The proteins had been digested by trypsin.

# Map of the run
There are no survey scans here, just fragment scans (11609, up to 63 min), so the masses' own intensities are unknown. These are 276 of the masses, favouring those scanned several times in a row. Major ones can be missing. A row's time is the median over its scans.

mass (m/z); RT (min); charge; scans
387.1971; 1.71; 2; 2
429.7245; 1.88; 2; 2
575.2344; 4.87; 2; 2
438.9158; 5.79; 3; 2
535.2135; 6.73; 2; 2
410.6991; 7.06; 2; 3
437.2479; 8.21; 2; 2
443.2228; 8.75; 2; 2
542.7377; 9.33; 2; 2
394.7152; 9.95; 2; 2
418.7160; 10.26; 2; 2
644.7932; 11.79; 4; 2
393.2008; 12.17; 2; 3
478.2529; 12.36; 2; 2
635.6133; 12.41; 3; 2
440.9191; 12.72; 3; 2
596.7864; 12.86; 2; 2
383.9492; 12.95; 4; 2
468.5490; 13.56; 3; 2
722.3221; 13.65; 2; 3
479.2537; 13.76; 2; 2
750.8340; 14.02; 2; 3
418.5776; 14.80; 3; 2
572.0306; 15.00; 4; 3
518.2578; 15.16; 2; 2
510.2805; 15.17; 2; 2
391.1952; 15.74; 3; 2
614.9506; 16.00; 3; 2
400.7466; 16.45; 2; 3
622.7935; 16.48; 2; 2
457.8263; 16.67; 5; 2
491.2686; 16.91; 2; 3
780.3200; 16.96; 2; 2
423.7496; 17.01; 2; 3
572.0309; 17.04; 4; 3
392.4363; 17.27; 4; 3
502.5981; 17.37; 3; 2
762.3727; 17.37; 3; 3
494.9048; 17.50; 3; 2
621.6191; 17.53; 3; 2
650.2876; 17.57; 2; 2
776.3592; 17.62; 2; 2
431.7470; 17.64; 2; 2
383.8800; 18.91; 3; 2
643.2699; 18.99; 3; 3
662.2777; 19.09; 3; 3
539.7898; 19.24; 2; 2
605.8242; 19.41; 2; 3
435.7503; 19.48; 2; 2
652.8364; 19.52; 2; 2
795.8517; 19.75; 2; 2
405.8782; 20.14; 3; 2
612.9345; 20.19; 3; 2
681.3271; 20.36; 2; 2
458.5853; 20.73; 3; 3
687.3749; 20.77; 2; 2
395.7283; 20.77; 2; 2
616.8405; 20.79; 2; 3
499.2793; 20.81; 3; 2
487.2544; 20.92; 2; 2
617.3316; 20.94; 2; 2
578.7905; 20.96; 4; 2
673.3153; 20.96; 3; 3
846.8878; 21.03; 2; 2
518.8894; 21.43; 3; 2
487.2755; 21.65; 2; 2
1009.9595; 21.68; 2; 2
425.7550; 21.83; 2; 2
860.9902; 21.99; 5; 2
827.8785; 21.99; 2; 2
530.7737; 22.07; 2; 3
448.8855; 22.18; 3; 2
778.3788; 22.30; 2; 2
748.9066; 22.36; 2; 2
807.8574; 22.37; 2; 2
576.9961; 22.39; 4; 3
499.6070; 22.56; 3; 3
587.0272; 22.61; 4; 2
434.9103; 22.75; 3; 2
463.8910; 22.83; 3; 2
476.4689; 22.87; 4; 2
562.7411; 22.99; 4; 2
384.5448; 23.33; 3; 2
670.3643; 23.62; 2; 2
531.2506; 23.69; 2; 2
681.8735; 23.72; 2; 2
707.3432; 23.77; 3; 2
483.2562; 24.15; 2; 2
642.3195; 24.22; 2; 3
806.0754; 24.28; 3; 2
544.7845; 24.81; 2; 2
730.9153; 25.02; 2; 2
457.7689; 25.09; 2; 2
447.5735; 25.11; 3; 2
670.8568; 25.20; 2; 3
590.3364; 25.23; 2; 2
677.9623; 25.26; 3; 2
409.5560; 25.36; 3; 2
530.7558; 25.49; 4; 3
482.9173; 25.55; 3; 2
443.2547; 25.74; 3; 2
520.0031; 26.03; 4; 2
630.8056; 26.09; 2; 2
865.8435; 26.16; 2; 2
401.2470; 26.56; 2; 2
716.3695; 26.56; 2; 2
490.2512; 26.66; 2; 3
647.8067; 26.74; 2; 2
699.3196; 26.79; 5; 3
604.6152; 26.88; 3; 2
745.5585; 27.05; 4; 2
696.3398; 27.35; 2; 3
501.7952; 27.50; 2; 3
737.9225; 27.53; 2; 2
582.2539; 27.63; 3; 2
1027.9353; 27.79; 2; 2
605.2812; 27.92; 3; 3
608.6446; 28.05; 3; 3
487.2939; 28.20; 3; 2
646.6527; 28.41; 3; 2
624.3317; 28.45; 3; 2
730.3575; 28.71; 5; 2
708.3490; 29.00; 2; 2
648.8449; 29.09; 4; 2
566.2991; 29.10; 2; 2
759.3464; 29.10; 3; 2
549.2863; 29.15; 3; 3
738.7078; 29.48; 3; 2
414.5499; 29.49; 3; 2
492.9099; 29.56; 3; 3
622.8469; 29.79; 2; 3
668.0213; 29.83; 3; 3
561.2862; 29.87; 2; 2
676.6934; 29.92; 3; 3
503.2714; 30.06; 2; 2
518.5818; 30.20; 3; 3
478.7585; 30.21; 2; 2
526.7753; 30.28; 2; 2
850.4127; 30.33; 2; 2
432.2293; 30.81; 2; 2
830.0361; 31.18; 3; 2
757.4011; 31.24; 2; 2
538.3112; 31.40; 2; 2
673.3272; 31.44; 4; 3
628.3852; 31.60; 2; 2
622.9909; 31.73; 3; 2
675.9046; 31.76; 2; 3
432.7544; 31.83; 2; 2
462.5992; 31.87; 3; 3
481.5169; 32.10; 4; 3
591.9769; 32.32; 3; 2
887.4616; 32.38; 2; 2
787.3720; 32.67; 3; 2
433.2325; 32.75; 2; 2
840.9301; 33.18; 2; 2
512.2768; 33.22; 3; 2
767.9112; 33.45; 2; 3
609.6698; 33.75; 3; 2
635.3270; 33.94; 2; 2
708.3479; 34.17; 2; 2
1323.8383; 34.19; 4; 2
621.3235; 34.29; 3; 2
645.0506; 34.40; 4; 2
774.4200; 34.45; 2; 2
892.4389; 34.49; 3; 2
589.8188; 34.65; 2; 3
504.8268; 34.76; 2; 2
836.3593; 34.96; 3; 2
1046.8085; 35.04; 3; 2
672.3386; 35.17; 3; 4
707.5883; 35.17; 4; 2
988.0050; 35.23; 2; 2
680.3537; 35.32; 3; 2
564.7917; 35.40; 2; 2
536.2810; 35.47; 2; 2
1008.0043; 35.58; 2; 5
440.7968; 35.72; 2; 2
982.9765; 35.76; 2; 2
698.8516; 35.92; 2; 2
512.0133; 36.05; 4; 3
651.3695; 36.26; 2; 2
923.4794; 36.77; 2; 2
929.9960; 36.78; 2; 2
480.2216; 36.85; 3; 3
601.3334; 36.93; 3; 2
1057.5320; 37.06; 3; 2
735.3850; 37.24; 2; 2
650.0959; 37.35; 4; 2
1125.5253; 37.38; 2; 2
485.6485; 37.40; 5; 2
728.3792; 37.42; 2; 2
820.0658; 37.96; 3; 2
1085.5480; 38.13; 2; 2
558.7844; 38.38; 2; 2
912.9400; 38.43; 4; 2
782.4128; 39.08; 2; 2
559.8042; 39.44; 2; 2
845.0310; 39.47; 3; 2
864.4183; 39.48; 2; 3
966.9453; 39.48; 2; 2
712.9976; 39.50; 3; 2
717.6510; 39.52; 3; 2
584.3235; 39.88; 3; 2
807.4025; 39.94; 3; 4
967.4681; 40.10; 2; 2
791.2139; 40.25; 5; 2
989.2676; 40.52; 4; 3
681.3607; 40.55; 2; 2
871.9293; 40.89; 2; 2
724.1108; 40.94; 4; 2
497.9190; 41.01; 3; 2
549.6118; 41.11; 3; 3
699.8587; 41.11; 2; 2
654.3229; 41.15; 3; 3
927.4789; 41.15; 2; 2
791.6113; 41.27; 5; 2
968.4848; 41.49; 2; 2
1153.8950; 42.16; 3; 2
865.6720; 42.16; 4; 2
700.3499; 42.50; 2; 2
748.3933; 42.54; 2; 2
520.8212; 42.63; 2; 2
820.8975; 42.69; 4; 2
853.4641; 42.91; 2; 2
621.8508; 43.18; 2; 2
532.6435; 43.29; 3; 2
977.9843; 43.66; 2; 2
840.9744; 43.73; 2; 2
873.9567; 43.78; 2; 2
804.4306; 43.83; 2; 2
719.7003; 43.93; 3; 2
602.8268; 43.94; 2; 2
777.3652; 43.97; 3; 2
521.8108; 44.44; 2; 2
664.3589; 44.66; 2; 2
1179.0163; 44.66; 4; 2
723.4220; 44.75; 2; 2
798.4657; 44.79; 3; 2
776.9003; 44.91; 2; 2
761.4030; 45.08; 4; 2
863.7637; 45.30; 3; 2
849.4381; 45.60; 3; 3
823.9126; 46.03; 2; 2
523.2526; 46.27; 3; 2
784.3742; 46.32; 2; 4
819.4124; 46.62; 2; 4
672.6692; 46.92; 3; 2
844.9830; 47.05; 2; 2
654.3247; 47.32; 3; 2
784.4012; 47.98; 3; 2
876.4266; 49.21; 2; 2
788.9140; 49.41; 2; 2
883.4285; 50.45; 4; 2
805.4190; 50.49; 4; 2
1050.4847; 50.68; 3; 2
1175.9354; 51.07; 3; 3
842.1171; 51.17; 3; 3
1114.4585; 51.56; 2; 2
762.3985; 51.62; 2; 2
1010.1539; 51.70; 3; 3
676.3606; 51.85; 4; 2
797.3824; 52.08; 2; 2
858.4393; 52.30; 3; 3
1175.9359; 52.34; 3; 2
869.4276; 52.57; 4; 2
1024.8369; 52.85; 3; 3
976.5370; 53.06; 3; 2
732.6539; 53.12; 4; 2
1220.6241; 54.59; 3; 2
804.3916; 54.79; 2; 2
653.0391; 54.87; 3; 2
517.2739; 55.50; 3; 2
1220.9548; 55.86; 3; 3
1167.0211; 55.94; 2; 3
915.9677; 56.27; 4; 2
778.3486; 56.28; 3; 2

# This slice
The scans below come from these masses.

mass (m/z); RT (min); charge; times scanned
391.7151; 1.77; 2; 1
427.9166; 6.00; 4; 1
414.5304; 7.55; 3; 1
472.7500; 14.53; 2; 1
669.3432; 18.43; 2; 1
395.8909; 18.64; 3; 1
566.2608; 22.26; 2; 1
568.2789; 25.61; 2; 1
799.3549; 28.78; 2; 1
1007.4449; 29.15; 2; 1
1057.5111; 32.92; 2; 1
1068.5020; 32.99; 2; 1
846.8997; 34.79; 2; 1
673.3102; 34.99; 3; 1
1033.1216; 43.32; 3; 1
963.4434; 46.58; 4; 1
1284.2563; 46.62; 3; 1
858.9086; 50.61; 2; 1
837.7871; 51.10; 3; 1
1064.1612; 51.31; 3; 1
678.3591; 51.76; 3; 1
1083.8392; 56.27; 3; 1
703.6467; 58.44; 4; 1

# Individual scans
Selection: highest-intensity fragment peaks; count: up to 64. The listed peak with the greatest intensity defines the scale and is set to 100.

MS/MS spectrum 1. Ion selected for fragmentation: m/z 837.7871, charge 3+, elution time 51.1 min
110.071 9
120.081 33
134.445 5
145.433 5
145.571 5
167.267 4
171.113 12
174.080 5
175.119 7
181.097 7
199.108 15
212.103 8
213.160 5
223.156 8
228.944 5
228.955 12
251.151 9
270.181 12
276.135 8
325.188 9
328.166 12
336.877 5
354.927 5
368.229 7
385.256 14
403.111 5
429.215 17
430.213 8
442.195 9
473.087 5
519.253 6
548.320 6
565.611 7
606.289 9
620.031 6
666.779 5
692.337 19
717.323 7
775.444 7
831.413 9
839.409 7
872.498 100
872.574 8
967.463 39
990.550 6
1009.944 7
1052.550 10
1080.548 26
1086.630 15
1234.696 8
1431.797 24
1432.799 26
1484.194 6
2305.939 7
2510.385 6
Fragment ions:
| m/z | ion |
|---|---|
| 175.12 | y1+ |
| 385.26 | y3+ |
| 548.32 | y4+ |
| 775.44 | y6+ |
| 872.50 | y7+ |
| 1086.63 | y9+ |
| 1431.80 | y12+ |
| 251.15 | b2+ |
| 692.34 | b6+ |
| 839.41 | b7+ |
| 967.46 | b8+ |
| 1080.55 | b9+ |
| 368.23 | y3-NH3+ |
| 223.16 | a2+ |
| 1052.55 | a9+ |
| 171.11 | int. PT-CO |
| 181.10 | int. PT-H2O |
| 199.11 | int. PT |
| 212.10 | int. PN |
| 276.14 | int. FQ |
| 325.19 | int. IPN |
| 442.20 | int. PSQE |
| 717.32 | int. PSQEFQ |
| 110.07 | immonium H |
| 120.08 | immonium F |
| 1432.80 | y12+ M+1 |
Assignment: HLPSQEFQIPTFTIPNLYPLR
Confidence: 0.99

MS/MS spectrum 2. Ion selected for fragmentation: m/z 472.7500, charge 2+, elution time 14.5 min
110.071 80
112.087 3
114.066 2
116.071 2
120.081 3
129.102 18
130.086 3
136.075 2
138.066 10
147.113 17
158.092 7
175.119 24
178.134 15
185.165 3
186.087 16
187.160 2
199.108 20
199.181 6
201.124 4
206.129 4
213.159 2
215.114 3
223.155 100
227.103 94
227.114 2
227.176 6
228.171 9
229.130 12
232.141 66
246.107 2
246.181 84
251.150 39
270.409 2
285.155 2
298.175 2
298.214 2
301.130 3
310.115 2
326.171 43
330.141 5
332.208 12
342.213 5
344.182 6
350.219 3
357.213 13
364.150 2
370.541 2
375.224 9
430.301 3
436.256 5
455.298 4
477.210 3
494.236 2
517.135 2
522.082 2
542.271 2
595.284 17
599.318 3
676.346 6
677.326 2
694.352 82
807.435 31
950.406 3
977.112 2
Fragment ions:
| m/z | ion |
|---|---|
| 175.12 | y1+ |
| 232.14 | y2+ |
| 494.24 | y4+ |
| 595.28 | y5+ |
| 694.35 | y6+ |
| 807.44 | y7+ |
| 251.15 | b2+ |
| 350.22 | b3+ |
| 158.09 | y1-NH3+ |
| 215.11 | y2-NH3+ |
| 330.14 | y3-NH3+ |
| 477.21 | y4-NH3+ |
| 676.35 | y6-H2O+ |
| 677.33 | y6-NH3+ |
| 332.21 | b3-H2O+ |
| 223.16 | a2+ |
| 185.17 | int. IV-CO |
| 201.12 | int. VT |
| 213.16 | int. IV |
| 364.15 | int. TFD |
| 110.07 | immonium H |
| 112.09 | immonium R-NH3 |
| 120.08 | immonium F |
Assignment: HIVTFDGR
Confidence: 0.99

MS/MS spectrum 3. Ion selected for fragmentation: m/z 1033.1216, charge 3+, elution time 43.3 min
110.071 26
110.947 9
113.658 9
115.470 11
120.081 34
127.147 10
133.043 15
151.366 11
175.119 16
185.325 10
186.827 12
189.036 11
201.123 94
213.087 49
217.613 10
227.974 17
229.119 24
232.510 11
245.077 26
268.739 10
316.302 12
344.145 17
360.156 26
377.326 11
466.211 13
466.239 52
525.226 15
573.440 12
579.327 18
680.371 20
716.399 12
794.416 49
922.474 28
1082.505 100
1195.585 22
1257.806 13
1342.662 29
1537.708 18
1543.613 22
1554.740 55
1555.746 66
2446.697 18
Fragment ions:
| m/z | ion |
|---|---|
| 175.12 | y1+ |
| 466.24 | y4+ |
| 579.33 | y5+ |
| 680.37 | y6+ |
| 794.42 | y7+ |
| 922.47 | y8+ |
| 1082.51 | y9+ |
| 1195.59 | y10+ |
| 1342.66 | y11+ |
| 1554.74 | y13+ |
| 229.12 | b2+ |
| 344.15 | b3+ |
| 1543.61 | b13+ |
| 1537.71 | y13-NH3+ |
| 201.12 | a2+ |
| 213.09 | int. PD |
| 245.08 | int. DE |
| 360.16 | int. PDF |
| 525.23 | int. IHNC[+57.0215] |
| 110.07 | immonium H |
| 120.08 | immonium F |
| 133.04 | immonium C(cam) |
| 1555.75 | y13+ M+1 |
Assignment: DIDEC[+57.0215]ESGIHNC[+57.0215]LPDFIC[+57.0215]QNTLGSFR
Confidence: 0.90

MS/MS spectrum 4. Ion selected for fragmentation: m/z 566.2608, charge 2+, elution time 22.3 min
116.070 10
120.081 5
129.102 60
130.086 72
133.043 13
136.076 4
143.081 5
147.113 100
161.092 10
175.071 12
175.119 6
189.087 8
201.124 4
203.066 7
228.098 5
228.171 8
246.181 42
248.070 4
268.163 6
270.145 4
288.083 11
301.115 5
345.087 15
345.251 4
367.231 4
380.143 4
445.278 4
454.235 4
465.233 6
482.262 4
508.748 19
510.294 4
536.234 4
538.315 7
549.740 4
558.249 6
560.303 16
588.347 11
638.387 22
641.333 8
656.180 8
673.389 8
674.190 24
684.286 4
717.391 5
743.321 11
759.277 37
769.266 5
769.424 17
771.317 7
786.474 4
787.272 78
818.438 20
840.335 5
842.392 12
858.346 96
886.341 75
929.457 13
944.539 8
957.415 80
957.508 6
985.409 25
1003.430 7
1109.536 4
Fragment ions: none made
Assignment: unidentified

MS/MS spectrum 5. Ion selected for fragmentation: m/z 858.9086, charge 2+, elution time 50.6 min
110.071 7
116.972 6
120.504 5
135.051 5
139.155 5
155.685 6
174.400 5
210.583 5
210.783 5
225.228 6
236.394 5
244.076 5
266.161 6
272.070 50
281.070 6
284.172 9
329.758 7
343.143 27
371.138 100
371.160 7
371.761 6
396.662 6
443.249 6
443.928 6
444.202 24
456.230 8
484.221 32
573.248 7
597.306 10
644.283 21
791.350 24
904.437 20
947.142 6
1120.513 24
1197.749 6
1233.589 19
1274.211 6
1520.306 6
Fragment ions:
| m/z | ion |
|---|---|
| 284.17 | y2+ |
| 444.20 | y3+ |
| 573.25 | y4+ |
| 644.28 | y5+ |
| 791.35 | y6+ |
| 904.44 | y7+ |
| 1120.51 | y9+ |
| 1233.59 | y10+ |
| 272.07 | b2+ |
| 371.14 | b3+ |
| 484.22 | b4+ |
| 597.31 | b5+ |
| 266.16 | y2-H2O+ |
| 244.08 | a2+ |
| 343.14 | a3+ |
| 456.23 | a4+ |
| 443.25 | int. LLSE |
| 110.07 | immonium H |
Assignment: C[+57.0215]Q[-17.0265]VLLSELFAEC[+57.0215]HK
Confidence: 0.75

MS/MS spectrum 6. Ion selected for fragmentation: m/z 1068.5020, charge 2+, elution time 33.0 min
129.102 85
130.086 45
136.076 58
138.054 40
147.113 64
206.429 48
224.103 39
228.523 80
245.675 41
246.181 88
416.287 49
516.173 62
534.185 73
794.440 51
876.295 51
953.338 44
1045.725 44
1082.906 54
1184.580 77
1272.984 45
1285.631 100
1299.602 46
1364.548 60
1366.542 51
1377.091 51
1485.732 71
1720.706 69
Fragment ions:
| m/z | ion |
|---|---|
| 147.11 | y1+ |
| 246.18 | y2+ |
| 416.29 | y4+ |
| 794.44 | y7+ |
| 1184.58 | y11+ |
| 1285.63 | y12+ |
| 1485.73 | y14+ |
| 1720.71 | b16+ |
| 129.10 | y1-H2O+ |
| 130.09 | y1-NH3+ |
| 534.19 | b5-H2O+ |
| 136.08 | immonium Y |
Assignment: YDDGTVSITSTSDLQDGLVK and a sodium ion in place of a proton (+21.982 Da), position not fixed by the fragments
Confidence: 0.40

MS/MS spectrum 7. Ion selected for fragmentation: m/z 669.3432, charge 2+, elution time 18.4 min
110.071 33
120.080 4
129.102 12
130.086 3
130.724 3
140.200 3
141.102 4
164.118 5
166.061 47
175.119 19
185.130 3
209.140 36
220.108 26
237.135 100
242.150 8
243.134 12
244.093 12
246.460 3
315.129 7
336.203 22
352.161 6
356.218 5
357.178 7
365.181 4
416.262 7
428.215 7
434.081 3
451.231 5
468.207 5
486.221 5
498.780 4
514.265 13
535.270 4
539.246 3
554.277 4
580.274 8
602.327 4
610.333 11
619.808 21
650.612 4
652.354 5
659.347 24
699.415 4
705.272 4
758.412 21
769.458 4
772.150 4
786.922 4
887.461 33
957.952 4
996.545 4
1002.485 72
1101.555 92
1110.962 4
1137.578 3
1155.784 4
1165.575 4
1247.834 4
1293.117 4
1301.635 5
Fragment ions:
| m/z | ion |
|---|---|
| 175.12 | y1+ |
| 416.26 | y4+ |
| 602.33 | y6+ |
| 659.35 | y7+ |
| 758.41 | y8+ |
| 887.46 | y9+ |
| 1002.49 | y10+ |
| 1101.56 | y11+ |
| 619.81 | y12++ |
| 237.14 | b2+ |
| 336.20 | b3+ |
| 451.23 | b4+ |
| 580.27 | b5+ |
| 209.14 | a2+ |
| 185.13 | int. AL |
| 242.15 | int. ALG |
| 244.09 | int. GGE |
| 315.13 | int. GGEA |
| 352.16 | int. HVD |
| 110.07 | immonium H |
Assignment: VHVDEVGGEALGR
Confidence: 0.99

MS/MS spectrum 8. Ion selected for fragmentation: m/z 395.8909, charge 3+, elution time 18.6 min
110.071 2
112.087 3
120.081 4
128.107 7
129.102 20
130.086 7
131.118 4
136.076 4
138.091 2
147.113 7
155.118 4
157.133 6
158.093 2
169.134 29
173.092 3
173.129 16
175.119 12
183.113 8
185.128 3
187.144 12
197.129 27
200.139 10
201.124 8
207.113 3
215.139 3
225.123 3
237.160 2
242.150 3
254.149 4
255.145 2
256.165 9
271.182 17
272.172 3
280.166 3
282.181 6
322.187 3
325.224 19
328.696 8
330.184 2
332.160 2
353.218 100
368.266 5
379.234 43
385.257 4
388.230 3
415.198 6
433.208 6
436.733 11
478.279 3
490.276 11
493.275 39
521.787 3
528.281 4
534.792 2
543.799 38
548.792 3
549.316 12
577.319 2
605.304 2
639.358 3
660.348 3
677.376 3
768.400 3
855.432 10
Fragment ions:
| m/z | ion |
|---|---|
| 175.12 | y1+ |
| 272.17 | y2+ |
| 385.26 | y3+ |
| 271.18 | y4++ |
| 328.70 | y5++ |
| 436.73 | y7++ |
| 493.28 | y8++ |
| 543.80 | y9++ |
| 201.12 | b2+ |
| 158.09 | y1-NH3+ |
| 255.15 | y2-NH3+ |
| 639.36 | y5-NH3+ |
| 768.40 | y6-NH3+ |
| 855.43 | y7-NH3+ |
| 534.79 | y9-H2O++ |
| 183.11 | b2-H2O+ |
| 173.13 | a2+ |
| 112.09 | immonium R-NH3 |
Assignment: VTLSEDRLPR
Confidence: 0.99

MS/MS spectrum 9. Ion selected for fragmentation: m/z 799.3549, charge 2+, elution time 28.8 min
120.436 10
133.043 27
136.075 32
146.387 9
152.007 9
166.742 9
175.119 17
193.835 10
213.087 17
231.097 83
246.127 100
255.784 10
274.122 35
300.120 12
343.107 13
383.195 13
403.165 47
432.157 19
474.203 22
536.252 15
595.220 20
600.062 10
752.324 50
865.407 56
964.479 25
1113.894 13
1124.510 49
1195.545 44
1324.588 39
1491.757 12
Fragment ions:
| m/z | ion |
|---|---|
| 175.12 | y1+ |
| 536.25 | y4+ |
| 752.32 | y6+ |
| 865.41 | y7+ |
| 964.48 | y8+ |
| 1124.51 | y9+ |
| 1195.55 | y10+ |
| 1324.59 | y11+ |
| 274.12 | b2+ |
| 403.17 | b3+ |
| 474.20 | b4+ |
| 133.04 | a1+ |
| 246.13 | a2+ |
| 213.09 | int. ET-H2O |
| 231.10 | int. ET |
Assignment: C[+57.0215]LEAC[+57.0215]VISEETMR
Confidence: 0.99

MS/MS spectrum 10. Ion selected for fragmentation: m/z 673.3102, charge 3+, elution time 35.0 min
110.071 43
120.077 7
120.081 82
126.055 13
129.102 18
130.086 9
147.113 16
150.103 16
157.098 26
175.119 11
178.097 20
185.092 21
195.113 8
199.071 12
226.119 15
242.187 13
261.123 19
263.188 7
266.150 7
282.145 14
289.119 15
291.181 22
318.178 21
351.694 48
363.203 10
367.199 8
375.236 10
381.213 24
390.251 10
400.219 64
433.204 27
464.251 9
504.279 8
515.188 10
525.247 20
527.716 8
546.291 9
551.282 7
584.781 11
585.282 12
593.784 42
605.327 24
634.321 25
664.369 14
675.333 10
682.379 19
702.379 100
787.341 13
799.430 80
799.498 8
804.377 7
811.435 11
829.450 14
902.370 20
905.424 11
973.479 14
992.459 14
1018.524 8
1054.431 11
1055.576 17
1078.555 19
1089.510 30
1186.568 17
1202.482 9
Fragment ions:
| m/z | ion |
|---|---|
| 175.12 | y1+ |
| 375.24 | y3+ |
| 504.28 | y4+ |
| 605.33 | y5+ |
| 702.38 | y6+ |
| 351.69 | y6++ |
| 799.43 | y7+ |
| 400.22 | y7++ |
| 289.12 | b2+ |
| 525.25 | b4+ |
| 787.34 | b6+ |
| 902.37 | b7+ |
| 261.12 | a2+ |
| 195.11 | int. PP |
| 515.19 | int. HFDD |
| 110.07 | immonium H |
| 120.08 | immonium F |
Assignment: [+26.0157]-DFVHFDDTSEPPTETVR
Confidence: 0.85

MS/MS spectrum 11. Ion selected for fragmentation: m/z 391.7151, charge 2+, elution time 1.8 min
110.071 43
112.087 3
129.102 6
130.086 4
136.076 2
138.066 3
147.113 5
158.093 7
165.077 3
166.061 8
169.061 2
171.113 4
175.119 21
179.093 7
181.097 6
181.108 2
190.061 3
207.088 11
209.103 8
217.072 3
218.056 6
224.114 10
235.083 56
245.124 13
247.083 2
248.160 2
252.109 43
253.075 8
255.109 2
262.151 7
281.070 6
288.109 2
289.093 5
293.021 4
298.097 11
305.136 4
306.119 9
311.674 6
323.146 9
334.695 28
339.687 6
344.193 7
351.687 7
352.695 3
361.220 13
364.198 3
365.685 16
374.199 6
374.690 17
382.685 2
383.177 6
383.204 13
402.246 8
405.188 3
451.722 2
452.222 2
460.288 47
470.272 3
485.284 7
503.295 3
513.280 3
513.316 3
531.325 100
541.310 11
Fragment ions:
| m/z | ion |
|---|---|
| 175.12 | y1+ |
| 262.15 | y2+ |
| 361.22 | y3+ |
| 460.29 | y4+ |
| 531.33 | y5+ |
| 334.70 | y6++ |
| 252.11 | b2+ |
| 323.15 | b3+ |
| 158.09 | y1-NH3+ |
| 245.12 | y2-NH3+ |
| 344.19 | y3-NH3+ |
| 513.32 | y5-H2O+ |
| 235.08 | b2-NH3+ |
| 305.14 | b3-H2O+ |
| 306.12 | b3-NH3+ |
| 405.19 | b4-NH3+ |
| 224.11 | a2+ |
| 383.20 | parent-NH3++ |
| 171.11 | int. AV |
| 181.11 | int. HA-CO |
| 209.10 | int. HA |
| 110.07 | immonium H |
| 112.09 | immonium R-NH3 |
Assignment: NHAVVSR
Confidence: 0.99

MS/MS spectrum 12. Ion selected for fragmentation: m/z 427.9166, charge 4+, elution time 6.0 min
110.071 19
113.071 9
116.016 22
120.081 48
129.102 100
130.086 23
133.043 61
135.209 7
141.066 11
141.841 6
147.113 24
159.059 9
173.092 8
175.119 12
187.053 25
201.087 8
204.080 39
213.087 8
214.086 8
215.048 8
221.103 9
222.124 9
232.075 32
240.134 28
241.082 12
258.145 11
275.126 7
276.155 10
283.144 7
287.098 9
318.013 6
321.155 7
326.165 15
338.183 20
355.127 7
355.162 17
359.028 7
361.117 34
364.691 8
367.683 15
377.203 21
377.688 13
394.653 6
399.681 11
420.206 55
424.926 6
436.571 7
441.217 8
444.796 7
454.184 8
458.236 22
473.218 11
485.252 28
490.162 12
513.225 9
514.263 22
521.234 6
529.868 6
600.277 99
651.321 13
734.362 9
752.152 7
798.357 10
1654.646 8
Fragment ions:
| m/z | ion |
|---|---|
| 147.11 | y1+ |
| 276.16 | y2+ |
| 377.20 | y3+ |
| 514.26 | y4+ |
| 651.32 | y5+ |
| 326.17 | y5++ |
| 798.36 | y6+ |
| 399.68 | y6++ |
| 473.22 | y7++ |
| 232.08 | b2+ |
| 361.12 | b3+ |
| 490.16 | b4+ |
| 129.10 | y1-H2O+ |
| 130.09 | y1-NH3+ |
| 258.15 | y2-H2O+ |
| 734.36 | y6-CH4SO+ |
| 367.68 | y6-CH4SO++ |
| 441.22 | y7-CH4SO++ |
| 133.04 | a1+ |
| 204.08 | a2+ |
| 110.07 | immonium H |
| 120.08 | immonium F |
Assignment: C[+57.0215]AEENC[+57.0215]FM[+15.9949]HHTEK
Confidence: 0.99

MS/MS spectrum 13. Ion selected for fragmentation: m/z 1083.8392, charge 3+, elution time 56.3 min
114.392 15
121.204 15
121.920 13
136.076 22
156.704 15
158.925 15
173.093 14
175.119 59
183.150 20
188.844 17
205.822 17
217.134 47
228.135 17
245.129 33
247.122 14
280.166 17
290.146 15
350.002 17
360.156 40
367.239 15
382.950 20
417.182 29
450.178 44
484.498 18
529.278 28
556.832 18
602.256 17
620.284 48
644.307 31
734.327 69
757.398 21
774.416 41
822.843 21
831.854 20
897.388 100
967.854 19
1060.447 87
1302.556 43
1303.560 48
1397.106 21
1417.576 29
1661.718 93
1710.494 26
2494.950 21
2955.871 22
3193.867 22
Fragment ions:
| m/z | ion |
|---|---|
| 175.12 | y1+ |
| 290.15 | y2+ |
| 450.18 | y3+ |
| 620.28 | y5+ |
| 734.33 | y6+ |
| 897.39 | y7+ |
| 1060.45 | y8+ |
| 1302.56 | y10+ |
| 1417.58 | y11+ |
| 1661.72 | y13+ |
| 173.09 | b2+ |
| 774.42 | b8+ |
| 822.84 | y13-NH3++ |
| 529.28 | b6-H2O+ |
| 644.31 | b7-NH3+ |
| 217.13 | int. PF-CO |
| 228.14 | int. IN |
| 245.13 | int. PF |
| 360.16 | int. PFD |
| 417.18 | int. LGMD |
| 602.26 | int. PFDNQ |
| 136.08 | immonium Y |
| 1303.56 | y10+ M+1 |
Assignment: TAGFGINILGMDPLSTPFDNQYYNGLC[+57.0215]DR
Confidence: 0.90

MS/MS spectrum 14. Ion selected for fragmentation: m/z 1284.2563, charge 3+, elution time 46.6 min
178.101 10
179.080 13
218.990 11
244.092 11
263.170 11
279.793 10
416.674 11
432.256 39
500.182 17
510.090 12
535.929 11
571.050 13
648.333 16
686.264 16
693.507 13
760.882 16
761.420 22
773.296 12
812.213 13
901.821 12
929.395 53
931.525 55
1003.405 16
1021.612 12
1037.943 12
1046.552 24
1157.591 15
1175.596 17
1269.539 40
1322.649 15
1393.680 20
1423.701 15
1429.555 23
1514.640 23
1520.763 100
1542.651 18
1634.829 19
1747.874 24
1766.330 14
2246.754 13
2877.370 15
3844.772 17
Fragment ions:
| m/z | ion |
|---|---|
| 432.26 | y3+ |
| 648.33 | y5+ |
| 761.42 | y6+ |
| 931.53 | y8+ |
| 1046.55 | y9+ |
| 1175.60 | y10+ |
| 1322.65 | y11+ |
| 1423.70 | y12+ |
| 1520.76 | y13+ |
| 760.88 | y13++ |
| 1747.87 | y15+ |
| 500.18 | b5+ |
| 686.26 | b6+ |
| 773.30 | b7+ |
| 929.40 | b8+ |
| 1269.54 | b11+ |
| 1429.56 | b12+ |
| 1542.65 | b13+ |
| 1157.59 | y10-H2O+ |
| 244.09 | int. QD |
Assignment: C[+39.9949]LGGEWSRPQDC[+57.0215]ISTNC[+57.0215]VNLPTFEDAVLTDREK
Confidence: 0.70

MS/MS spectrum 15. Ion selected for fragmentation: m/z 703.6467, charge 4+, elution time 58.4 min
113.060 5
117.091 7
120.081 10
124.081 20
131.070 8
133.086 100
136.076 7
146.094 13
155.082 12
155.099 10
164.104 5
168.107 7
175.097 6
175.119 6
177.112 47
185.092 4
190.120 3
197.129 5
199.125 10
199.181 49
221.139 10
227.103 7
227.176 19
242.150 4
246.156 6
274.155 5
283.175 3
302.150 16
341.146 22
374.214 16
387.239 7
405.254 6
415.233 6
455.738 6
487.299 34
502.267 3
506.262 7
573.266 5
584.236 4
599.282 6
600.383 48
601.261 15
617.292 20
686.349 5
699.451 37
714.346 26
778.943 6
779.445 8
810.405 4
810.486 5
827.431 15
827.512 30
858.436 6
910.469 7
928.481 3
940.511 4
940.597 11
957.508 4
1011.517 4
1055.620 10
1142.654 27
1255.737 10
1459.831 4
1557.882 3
Fragment ions:
| m/z | ion |
|---|---|
| 175.12 | y1+ |
| 246.16 | y2+ |
| 374.21 | y3+ |
| 487.30 | y4+ |
| 600.38 | y5+ |
| 699.45 | y6+ |
| 827.51 | y7+ |
| 940.60 | y8+ |
| 1055.62 | y9+ |
| 1142.65 | y10+ |
| 1255.74 | y11+ |
| 1459.83 | y13+ |
| 778.94 | y14++ |
| 227.18 | b2+ |
| 827.43 | b7+ |
| 940.51 | b8+ |
| 810.49 | y7-NH3+ |
| 810.41 | b7-NH3+ |
| 199.18 | a2+ |
| 155.08 | int. PG |
| 227.10 | int. PE |
| 242.15 | int. IQ |
| 302.15 | int. PGF |
| 341.15 | int. PEN |
| 415.23 | int. PGFL |
| 502.27 | int. PGFLS |
| 601.26 | int. PENPY |
| 617.29 | int. PGFLSD |
| 714.35 | int. PENPYI |
| 120.08 | immonium F |
| 136.08 | immonium Y |
| 779.45 | y14++ M+1 |
Assignment: IIPENPYILTTPGFLSDIQVIIQAR
Confidence: 0.99

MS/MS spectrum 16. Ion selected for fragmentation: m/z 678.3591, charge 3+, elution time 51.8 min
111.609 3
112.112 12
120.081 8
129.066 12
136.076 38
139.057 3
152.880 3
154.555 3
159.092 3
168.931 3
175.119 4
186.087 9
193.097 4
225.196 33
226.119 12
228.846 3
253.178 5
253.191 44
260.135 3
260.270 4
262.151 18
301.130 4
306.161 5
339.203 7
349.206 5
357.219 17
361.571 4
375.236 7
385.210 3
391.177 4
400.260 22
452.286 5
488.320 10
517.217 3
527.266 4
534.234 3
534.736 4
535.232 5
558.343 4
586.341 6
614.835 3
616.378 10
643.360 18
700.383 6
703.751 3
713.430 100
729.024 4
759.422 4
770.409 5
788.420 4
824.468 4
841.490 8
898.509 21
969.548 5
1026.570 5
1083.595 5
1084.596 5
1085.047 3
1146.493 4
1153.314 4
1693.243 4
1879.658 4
Fragment ions:
| m/z | ion |
|---|---|
| 175.12 | y1+ |
| 262.15 | y2+ |
| 375.24 | y3+ |
| 488.32 | y4+ |
| 616.38 | y5+ |
| 713.43 | y6+ |
| 357.22 | y6++ |
| 841.49 | y7+ |
| 898.51 | y8+ |
| 969.55 | y9+ |
| 1026.57 | y10+ |
| 1083.60 | y11+ |
| 253.19 | b2+ |
| 400.26 | b3+ |
| 586.34 | b4+ |
| 643.36 | b5+ |
| 700.38 | b6+ |
| 824.47 | y7-NH3+ |
| 112.11 | a1+ |
| 225.20 | a2+ |
| 558.34 | a4+ |
| 129.07 | int. GA |
| 186.09 | int. GQ |
| 226.12 | int. QP |
| 301.13 | int. WGG |
| 339.20 | int. PQL |
| 391.18 | int. FWG |
| 452.29 | int. PQLI |
| 120.08 | immonium F |
| 136.08 | immonium Y |
| 159.09 | immonium W |
| 1084.60 | y11+ M+1 |
Assignment: [+26.0157]-LLFWGGSYGGAGQPQLISR
Confidence: 0.90

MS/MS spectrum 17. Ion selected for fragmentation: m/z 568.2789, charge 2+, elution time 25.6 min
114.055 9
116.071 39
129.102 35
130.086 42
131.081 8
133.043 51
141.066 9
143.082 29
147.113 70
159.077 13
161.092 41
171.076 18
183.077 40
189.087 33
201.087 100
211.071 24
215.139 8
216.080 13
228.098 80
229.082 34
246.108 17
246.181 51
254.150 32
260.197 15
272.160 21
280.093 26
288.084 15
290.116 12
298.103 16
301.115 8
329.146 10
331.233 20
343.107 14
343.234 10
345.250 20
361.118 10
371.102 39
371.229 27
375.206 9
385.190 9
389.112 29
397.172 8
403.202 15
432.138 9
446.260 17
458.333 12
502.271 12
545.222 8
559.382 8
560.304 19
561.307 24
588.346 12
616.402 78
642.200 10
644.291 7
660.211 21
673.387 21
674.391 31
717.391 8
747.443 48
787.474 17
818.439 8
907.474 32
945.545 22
Fragment ions:
| m/z | ion |
|---|---|
| 147.11 | y1+ |
| 246.18 | y2+ |
| 345.25 | y3+ |
| 458.33 | y4+ |
| 559.38 | y5+ |
| 616.40 | y6+ |
| 747.44 | y7+ |
| 907.47 | y8+ |
| 229.08 | b2+ |
| 389.11 | b3+ |
| 129.10 | y1-H2O+ |
| 130.09 | y1-NH3+ |
| 211.07 | b2-H2O+ |
| 371.10 | b3-H2O+ |
| 660.21 | b6-H2O+ |
| 114.06 | a1+ |
| 201.09 | a2+ |
| 361.12 | a3+ |
| 131.08 | int. GT-CO |
| 141.07 | int. GT-H2O |
| 159.08 | int. GT |
| 215.14 | int. TL |
| 254.15 | int. GTL-H2O |
| 272.16 | int. GTL |
| 290.12 | int. MGT |
| 371.23 | int. GTLV |
| 403.20 | int. MGTL |
| 133.04 | immonium C(cam) |
Assignment: [+26.0157]-DSC[+57.0215]MGTLVVK
Confidence: 0.85

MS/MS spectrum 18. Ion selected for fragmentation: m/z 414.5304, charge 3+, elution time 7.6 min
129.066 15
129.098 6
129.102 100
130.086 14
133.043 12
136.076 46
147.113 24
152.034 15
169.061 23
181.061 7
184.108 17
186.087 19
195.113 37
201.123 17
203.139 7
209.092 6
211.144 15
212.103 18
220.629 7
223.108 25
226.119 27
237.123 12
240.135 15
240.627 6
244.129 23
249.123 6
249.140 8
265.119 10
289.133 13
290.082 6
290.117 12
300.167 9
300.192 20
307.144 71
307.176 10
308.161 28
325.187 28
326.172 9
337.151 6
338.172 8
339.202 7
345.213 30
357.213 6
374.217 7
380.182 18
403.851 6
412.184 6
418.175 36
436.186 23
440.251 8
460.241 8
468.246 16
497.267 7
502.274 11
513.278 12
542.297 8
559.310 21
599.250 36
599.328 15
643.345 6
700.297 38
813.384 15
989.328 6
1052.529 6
Fragment ions:
| m/z | ion |
|---|---|
| 147.11 | y1+ |
| 307.14 | y2+ |
| 436.19 | y3+ |
| 599.25 | y4+ |
| 700.30 | y5+ |
| 813.38 | y6+ |
| 186.09 | b2+ |
| 542.30 | b5+ |
| 643.35 | b6+ |
| 129.10 | y1-H2O+ |
| 130.09 | y1-NH3+ |
| 289.13 | y2-H2O+ |
| 290.12 | y2-NH3+ |
| 418.18 | y3-H2O+ |
| 169.06 | b2-NH3+ |
| 412.18 | b4-NH3+ |
| 357.21 | int. DKI |
| 133.04 | immonium C(cam) |
| 136.08 | immonium Y |
Assignment: GQDKITYEC[+57.0215]K
Confidence: 0.90

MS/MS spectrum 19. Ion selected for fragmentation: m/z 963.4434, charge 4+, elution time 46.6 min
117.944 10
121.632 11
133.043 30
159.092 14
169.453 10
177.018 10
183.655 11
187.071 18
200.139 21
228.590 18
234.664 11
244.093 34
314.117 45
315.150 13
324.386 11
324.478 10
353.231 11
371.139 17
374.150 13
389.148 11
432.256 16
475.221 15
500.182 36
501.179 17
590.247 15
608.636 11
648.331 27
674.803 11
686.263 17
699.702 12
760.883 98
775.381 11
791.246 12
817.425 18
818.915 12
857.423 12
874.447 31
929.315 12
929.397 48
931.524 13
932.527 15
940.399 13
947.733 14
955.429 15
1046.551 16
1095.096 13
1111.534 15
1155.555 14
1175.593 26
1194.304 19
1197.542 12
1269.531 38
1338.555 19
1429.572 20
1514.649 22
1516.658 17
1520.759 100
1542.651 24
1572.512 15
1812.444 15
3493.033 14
Fragment ions:
| m/z | ion |
|---|---|
| 432.26 | y3+ |
| 648.33 | y5+ |
| 931.52 | y8+ |
| 1046.55 | y9+ |
| 1175.59 | y10+ |
| 1520.76 | y13+ |
| 760.88 | y13++ |
| 817.43 | y14++ |
| 874.45 | y15++ |
| 1111.53 | y19++ |
| 314.12 | b3+ |
| 371.14 | b4+ |
| 500.18 | b5+ |
| 686.26 | b6+ |
| 929.40 | b8+ |
| 1269.53 | b11+ |
| 1429.57 | b12+ |
| 1542.65 | b13+ |
| 1514.65 | a13+ |
| 187.07 | int. GE |
| 244.09 | int. QD |
| 374.15 | int. NC[+57.0215]V |
| 389.15 | int. DC[+57.0215]I |
| 475.22 | int. PTFE |
| 501.18 | int. PQDC[+57.0215] |
| 590.25 | int. PTFED |
| 133.04 | immonium C(cam) |
| 159.09 | immonium W |
| 932.53 | y8+ M+1 |
Assignment: C[+39.9949]LGGEWSRPQDC[+57.0215]ISTNC[+57.0215]VNLPTFEDAVLTDREK
Confidence: 0.70

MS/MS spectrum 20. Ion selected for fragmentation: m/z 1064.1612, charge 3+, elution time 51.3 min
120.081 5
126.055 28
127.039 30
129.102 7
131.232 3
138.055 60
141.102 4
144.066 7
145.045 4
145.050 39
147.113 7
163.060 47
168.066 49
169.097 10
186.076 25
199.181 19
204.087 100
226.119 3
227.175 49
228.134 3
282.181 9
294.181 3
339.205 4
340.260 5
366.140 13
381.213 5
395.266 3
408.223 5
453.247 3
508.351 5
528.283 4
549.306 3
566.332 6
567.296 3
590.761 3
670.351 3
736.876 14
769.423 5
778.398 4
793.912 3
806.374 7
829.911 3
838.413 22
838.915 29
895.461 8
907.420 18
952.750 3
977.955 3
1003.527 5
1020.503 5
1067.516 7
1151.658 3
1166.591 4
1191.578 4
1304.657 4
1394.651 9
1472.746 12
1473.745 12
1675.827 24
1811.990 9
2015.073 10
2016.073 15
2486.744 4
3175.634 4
Fragment ions:
| m/z | ion |
|---|---|
| 147.11 | y1+ |
| 294.18 | y2+ |
| 381.21 | y3+ |
| 528.28 | y4+ |
| 806.37 | y6+ |
| 907.42 | y7+ |
| 1020.50 | y8+ |
| 1191.58 | y10+ |
| 1304.66 | y11+ |
| 1472.75 | y13+ |
| 736.88 | y13++ |
| 227.18 | b2+ |
| 340.26 | b3+ |
| 508.35 | b5+ |
| 129.10 | y1-H2O+ |
| 199.18 | a2+ |
| 138.06 | oxonium HexNAc fragment |
| 144.07 | oxonium HexNAc fragment |
| 168.07 | oxonium HexNAc-2H2O |
| 186.08 | oxonium HexNAc-H2O |
| 204.09 | oxonium HexNAc |
| 366.14 | oxonium HexHexNAc |
| 1811.99 | Y0+ |
| 2015.07 | Y1+ |
| 141.10 | int. PA-CO |
| 169.10 | int. PA |
| 228.13 | int. NI |
| 282.18 | int. IPA |
| 339.21 | int. PALG |
| 395.27 | int. LIPA |
| 453.25 | int. PALGN |
| 566.33 | int. PALGNI |
| 120.08 | immonium F |
| 1473.75 | y13+ M+1 |
| 2016.07 | Y1+ M+1 |
Assignment: ILIPALGN[+1378.4757]ITYDFSFK
Confidence: 0.90

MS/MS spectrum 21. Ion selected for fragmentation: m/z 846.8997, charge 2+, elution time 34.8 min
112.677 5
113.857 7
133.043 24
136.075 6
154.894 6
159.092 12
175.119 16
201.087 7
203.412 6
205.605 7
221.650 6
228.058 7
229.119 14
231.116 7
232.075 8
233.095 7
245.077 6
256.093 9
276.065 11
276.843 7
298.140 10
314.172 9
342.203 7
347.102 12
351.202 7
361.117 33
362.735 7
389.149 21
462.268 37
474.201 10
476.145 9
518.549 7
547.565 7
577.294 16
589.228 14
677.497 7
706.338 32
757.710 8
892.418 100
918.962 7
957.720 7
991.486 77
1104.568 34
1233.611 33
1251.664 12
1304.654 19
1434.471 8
Fragment ions:
| m/z | ion |
|---|---|
| 175.12 | y1+ |
| 462.27 | y4+ |
| 577.29 | y5+ |
| 706.34 | y6+ |
| 892.42 | y7+ |
| 991.49 | y8+ |
| 1104.57 | y9+ |
| 1233.61 | y10+ |
| 1304.65 | y11+ |
| 229.12 | b2+ |
| 389.15 | b3+ |
| 589.23 | b5+ |
| 201.09 | int. AE |
| 232.08 | int. C[+57.0215]A |
| 245.08 | int. ED |
| 276.07 | int. DC[+57.0215] |
| 314.17 | int. AEL |
| 342.20 | int. ELV |
| 347.10 | int. DC[+57.0215]A |
| 361.12 | int. C[+57.0215]AE |
| 474.20 | int. C[+57.0215]AEL |
| 476.15 | int. DC[+57.0215]AE |
| 133.04 | immonium C(cam) |
| 159.09 | immonium W |
Assignment: LDC[+57.0215]AELVWEDSVTR
Confidence: 0.99

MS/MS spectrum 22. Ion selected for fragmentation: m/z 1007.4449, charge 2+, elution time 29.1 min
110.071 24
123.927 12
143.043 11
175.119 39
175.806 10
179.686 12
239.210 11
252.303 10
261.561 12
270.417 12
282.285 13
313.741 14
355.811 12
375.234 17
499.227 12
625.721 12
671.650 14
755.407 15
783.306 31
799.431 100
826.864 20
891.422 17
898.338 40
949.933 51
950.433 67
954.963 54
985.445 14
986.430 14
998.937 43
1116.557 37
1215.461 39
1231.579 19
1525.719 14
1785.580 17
Against scan 10, the neutral mass is about 4.03 Da lighter. Recurring here: that scan's y1+, y3+ and y7+. Shifted by that mass: that scan's b6+ to 783.31, b7+ to 898.34.
Fragment ions:
| m/z | ion |
|---|---|
| 175.12 | y1+ |
| 375.23 | y3+ |
| 799.43 | y7+ |
| 1116.56 | y10+ |
| 1231.58 | y11+ |
| 826.86 | y14++ |
| 949.93 | y16++ |
| 499.23 | b4+ |
| 783.31 | b6+ |
| 898.34 | b7+ |
| 1215.46 | b10+ |
| 998.94 | parent-NH3++ |
| 110.07 | immonium H |
| 950.43 | y16++ M+1 |
Assignment: DFVHFDDTSEPPTETVR + a sodium ion in place of a proton (+21.982 Da) (site open)
Confidence: 0.90

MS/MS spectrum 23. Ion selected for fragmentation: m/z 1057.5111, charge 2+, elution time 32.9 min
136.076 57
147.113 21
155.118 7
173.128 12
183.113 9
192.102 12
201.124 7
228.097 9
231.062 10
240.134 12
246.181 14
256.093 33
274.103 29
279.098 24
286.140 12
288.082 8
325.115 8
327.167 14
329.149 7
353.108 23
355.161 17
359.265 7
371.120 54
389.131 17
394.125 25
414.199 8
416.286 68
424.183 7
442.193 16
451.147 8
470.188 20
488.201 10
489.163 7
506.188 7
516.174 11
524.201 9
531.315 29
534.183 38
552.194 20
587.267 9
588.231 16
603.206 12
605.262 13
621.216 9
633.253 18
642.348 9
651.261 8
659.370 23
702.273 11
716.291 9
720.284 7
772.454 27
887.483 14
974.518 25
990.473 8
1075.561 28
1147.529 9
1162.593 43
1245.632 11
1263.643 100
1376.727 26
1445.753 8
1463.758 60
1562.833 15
Fragment ions:
| m/z | ion |
|---|---|
| 147.11 | y1+ |
| 246.18 | y2+ |
| 359.27 | y3+ |
| 416.29 | y4+ |
| 531.32 | y5+ |
| 659.37 | y6+ |
| 772.45 | y7+ |
| 887.48 | y8+ |
| 974.52 | y9+ |
| 1075.56 | y10+ |
| 1162.59 | y11+ |
| 1263.64 | y12+ |
| 1376.73 | y13+ |
| 1463.76 | y14+ |
| 1562.83 | y15+ |
| 279.10 | b2+ |
| 394.13 | b3+ |
| 451.15 | b4+ |
| 552.19 | b5+ |
| 651.26 | b6+ |
| 642.35 | y6-NH3+ |
| 1245.63 | y12-H2O+ |
| 1445.75 | y14-H2O+ |
| 534.18 | b5-H2O+ |
| 633.25 | b6-H2O+ |
| 720.28 | b7-H2O+ |
| 524.20 | a5+ |
| 173.13 | int. TV-CO |
| 183.11 | int. TV-H2O |
| 201.12 | int. TV |
| 231.06 | int. DD |
| 256.09 | int. DGT-H2O |
| 274.10 | int. DGT |
| 286.14 | int. DGL |
| 288.08 | int. DDG |
| 389.13 | int. DDGT |
| 414.20 | int. LQDG |
| 136.08 | immonium Y |
Assignment: YDDGTVSITSTSDLQDGLVK
Confidence: 0.99

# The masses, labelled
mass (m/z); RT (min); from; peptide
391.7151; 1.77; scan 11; NHAVVSR
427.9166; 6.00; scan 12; C[+57.0215]AEENC[+57.0215]FM[+15.9949]HHTEK
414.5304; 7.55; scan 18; GQDKITYEC[+57.0215]K
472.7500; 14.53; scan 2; HIVTFDGR
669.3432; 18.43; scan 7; VHVDEVGGEALGR
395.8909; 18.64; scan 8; VTLSEDRLPR
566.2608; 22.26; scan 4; unlabelled
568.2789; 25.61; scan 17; [+26.0157]-DSC[+57.0215]MGTLVVK
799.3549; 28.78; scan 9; C[+57.0215]LEAC[+57.0215]VISEETMR
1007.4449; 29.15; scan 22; DFVHFDDTSEPPTETVR + a sodium ion in place of a proton (+21.982 Da) (site open)
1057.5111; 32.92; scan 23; YDDGTVSITSTSDLQDGLVK
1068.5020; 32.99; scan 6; YDDGTVSITSTSDLQDGLVK plus a sodium ion in place of a proton (+21.982 Da), site not determined (only a guess)
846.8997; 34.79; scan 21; LDC[+57.0215]AELVWEDSVTR
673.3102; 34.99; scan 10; [+26.0157]-DFVHFDDTSEPPTETVR
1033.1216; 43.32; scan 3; DIDEC[+57.0215]ESGIHNC[+57.0215]LPDFIC[+57.0215]QNTLGSFR
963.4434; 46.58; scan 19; C[+39.9949]LGGEWSRPQDC[+57.0215]ISTNC[+57.0215]VNLPTFEDAVLTDREK (uncertain)
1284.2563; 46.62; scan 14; C[+39.9949]LGGEWSRPQDC[+57.0215]ISTNC[+57.0215]VNLPTFEDAVLTDREK (uncertain)
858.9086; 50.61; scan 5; C[+57.0215]Q[-17.0265]VLLSELFAEC[+57.0215]HK (uncertain)
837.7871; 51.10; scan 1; HLPSQEFQIPTFTIPNLYPLR
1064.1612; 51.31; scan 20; ILIPALGN[+1378.4757]ITYDFSFK
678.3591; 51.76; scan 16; [+26.0157]-LLFWGGSYGGAGQPQLISR
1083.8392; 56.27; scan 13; TAGFGINILGMDPLSTPFDNQYYNGLC[+57.0215]DR
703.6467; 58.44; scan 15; IIPENPYILTTPGFLSDIQVIIQAR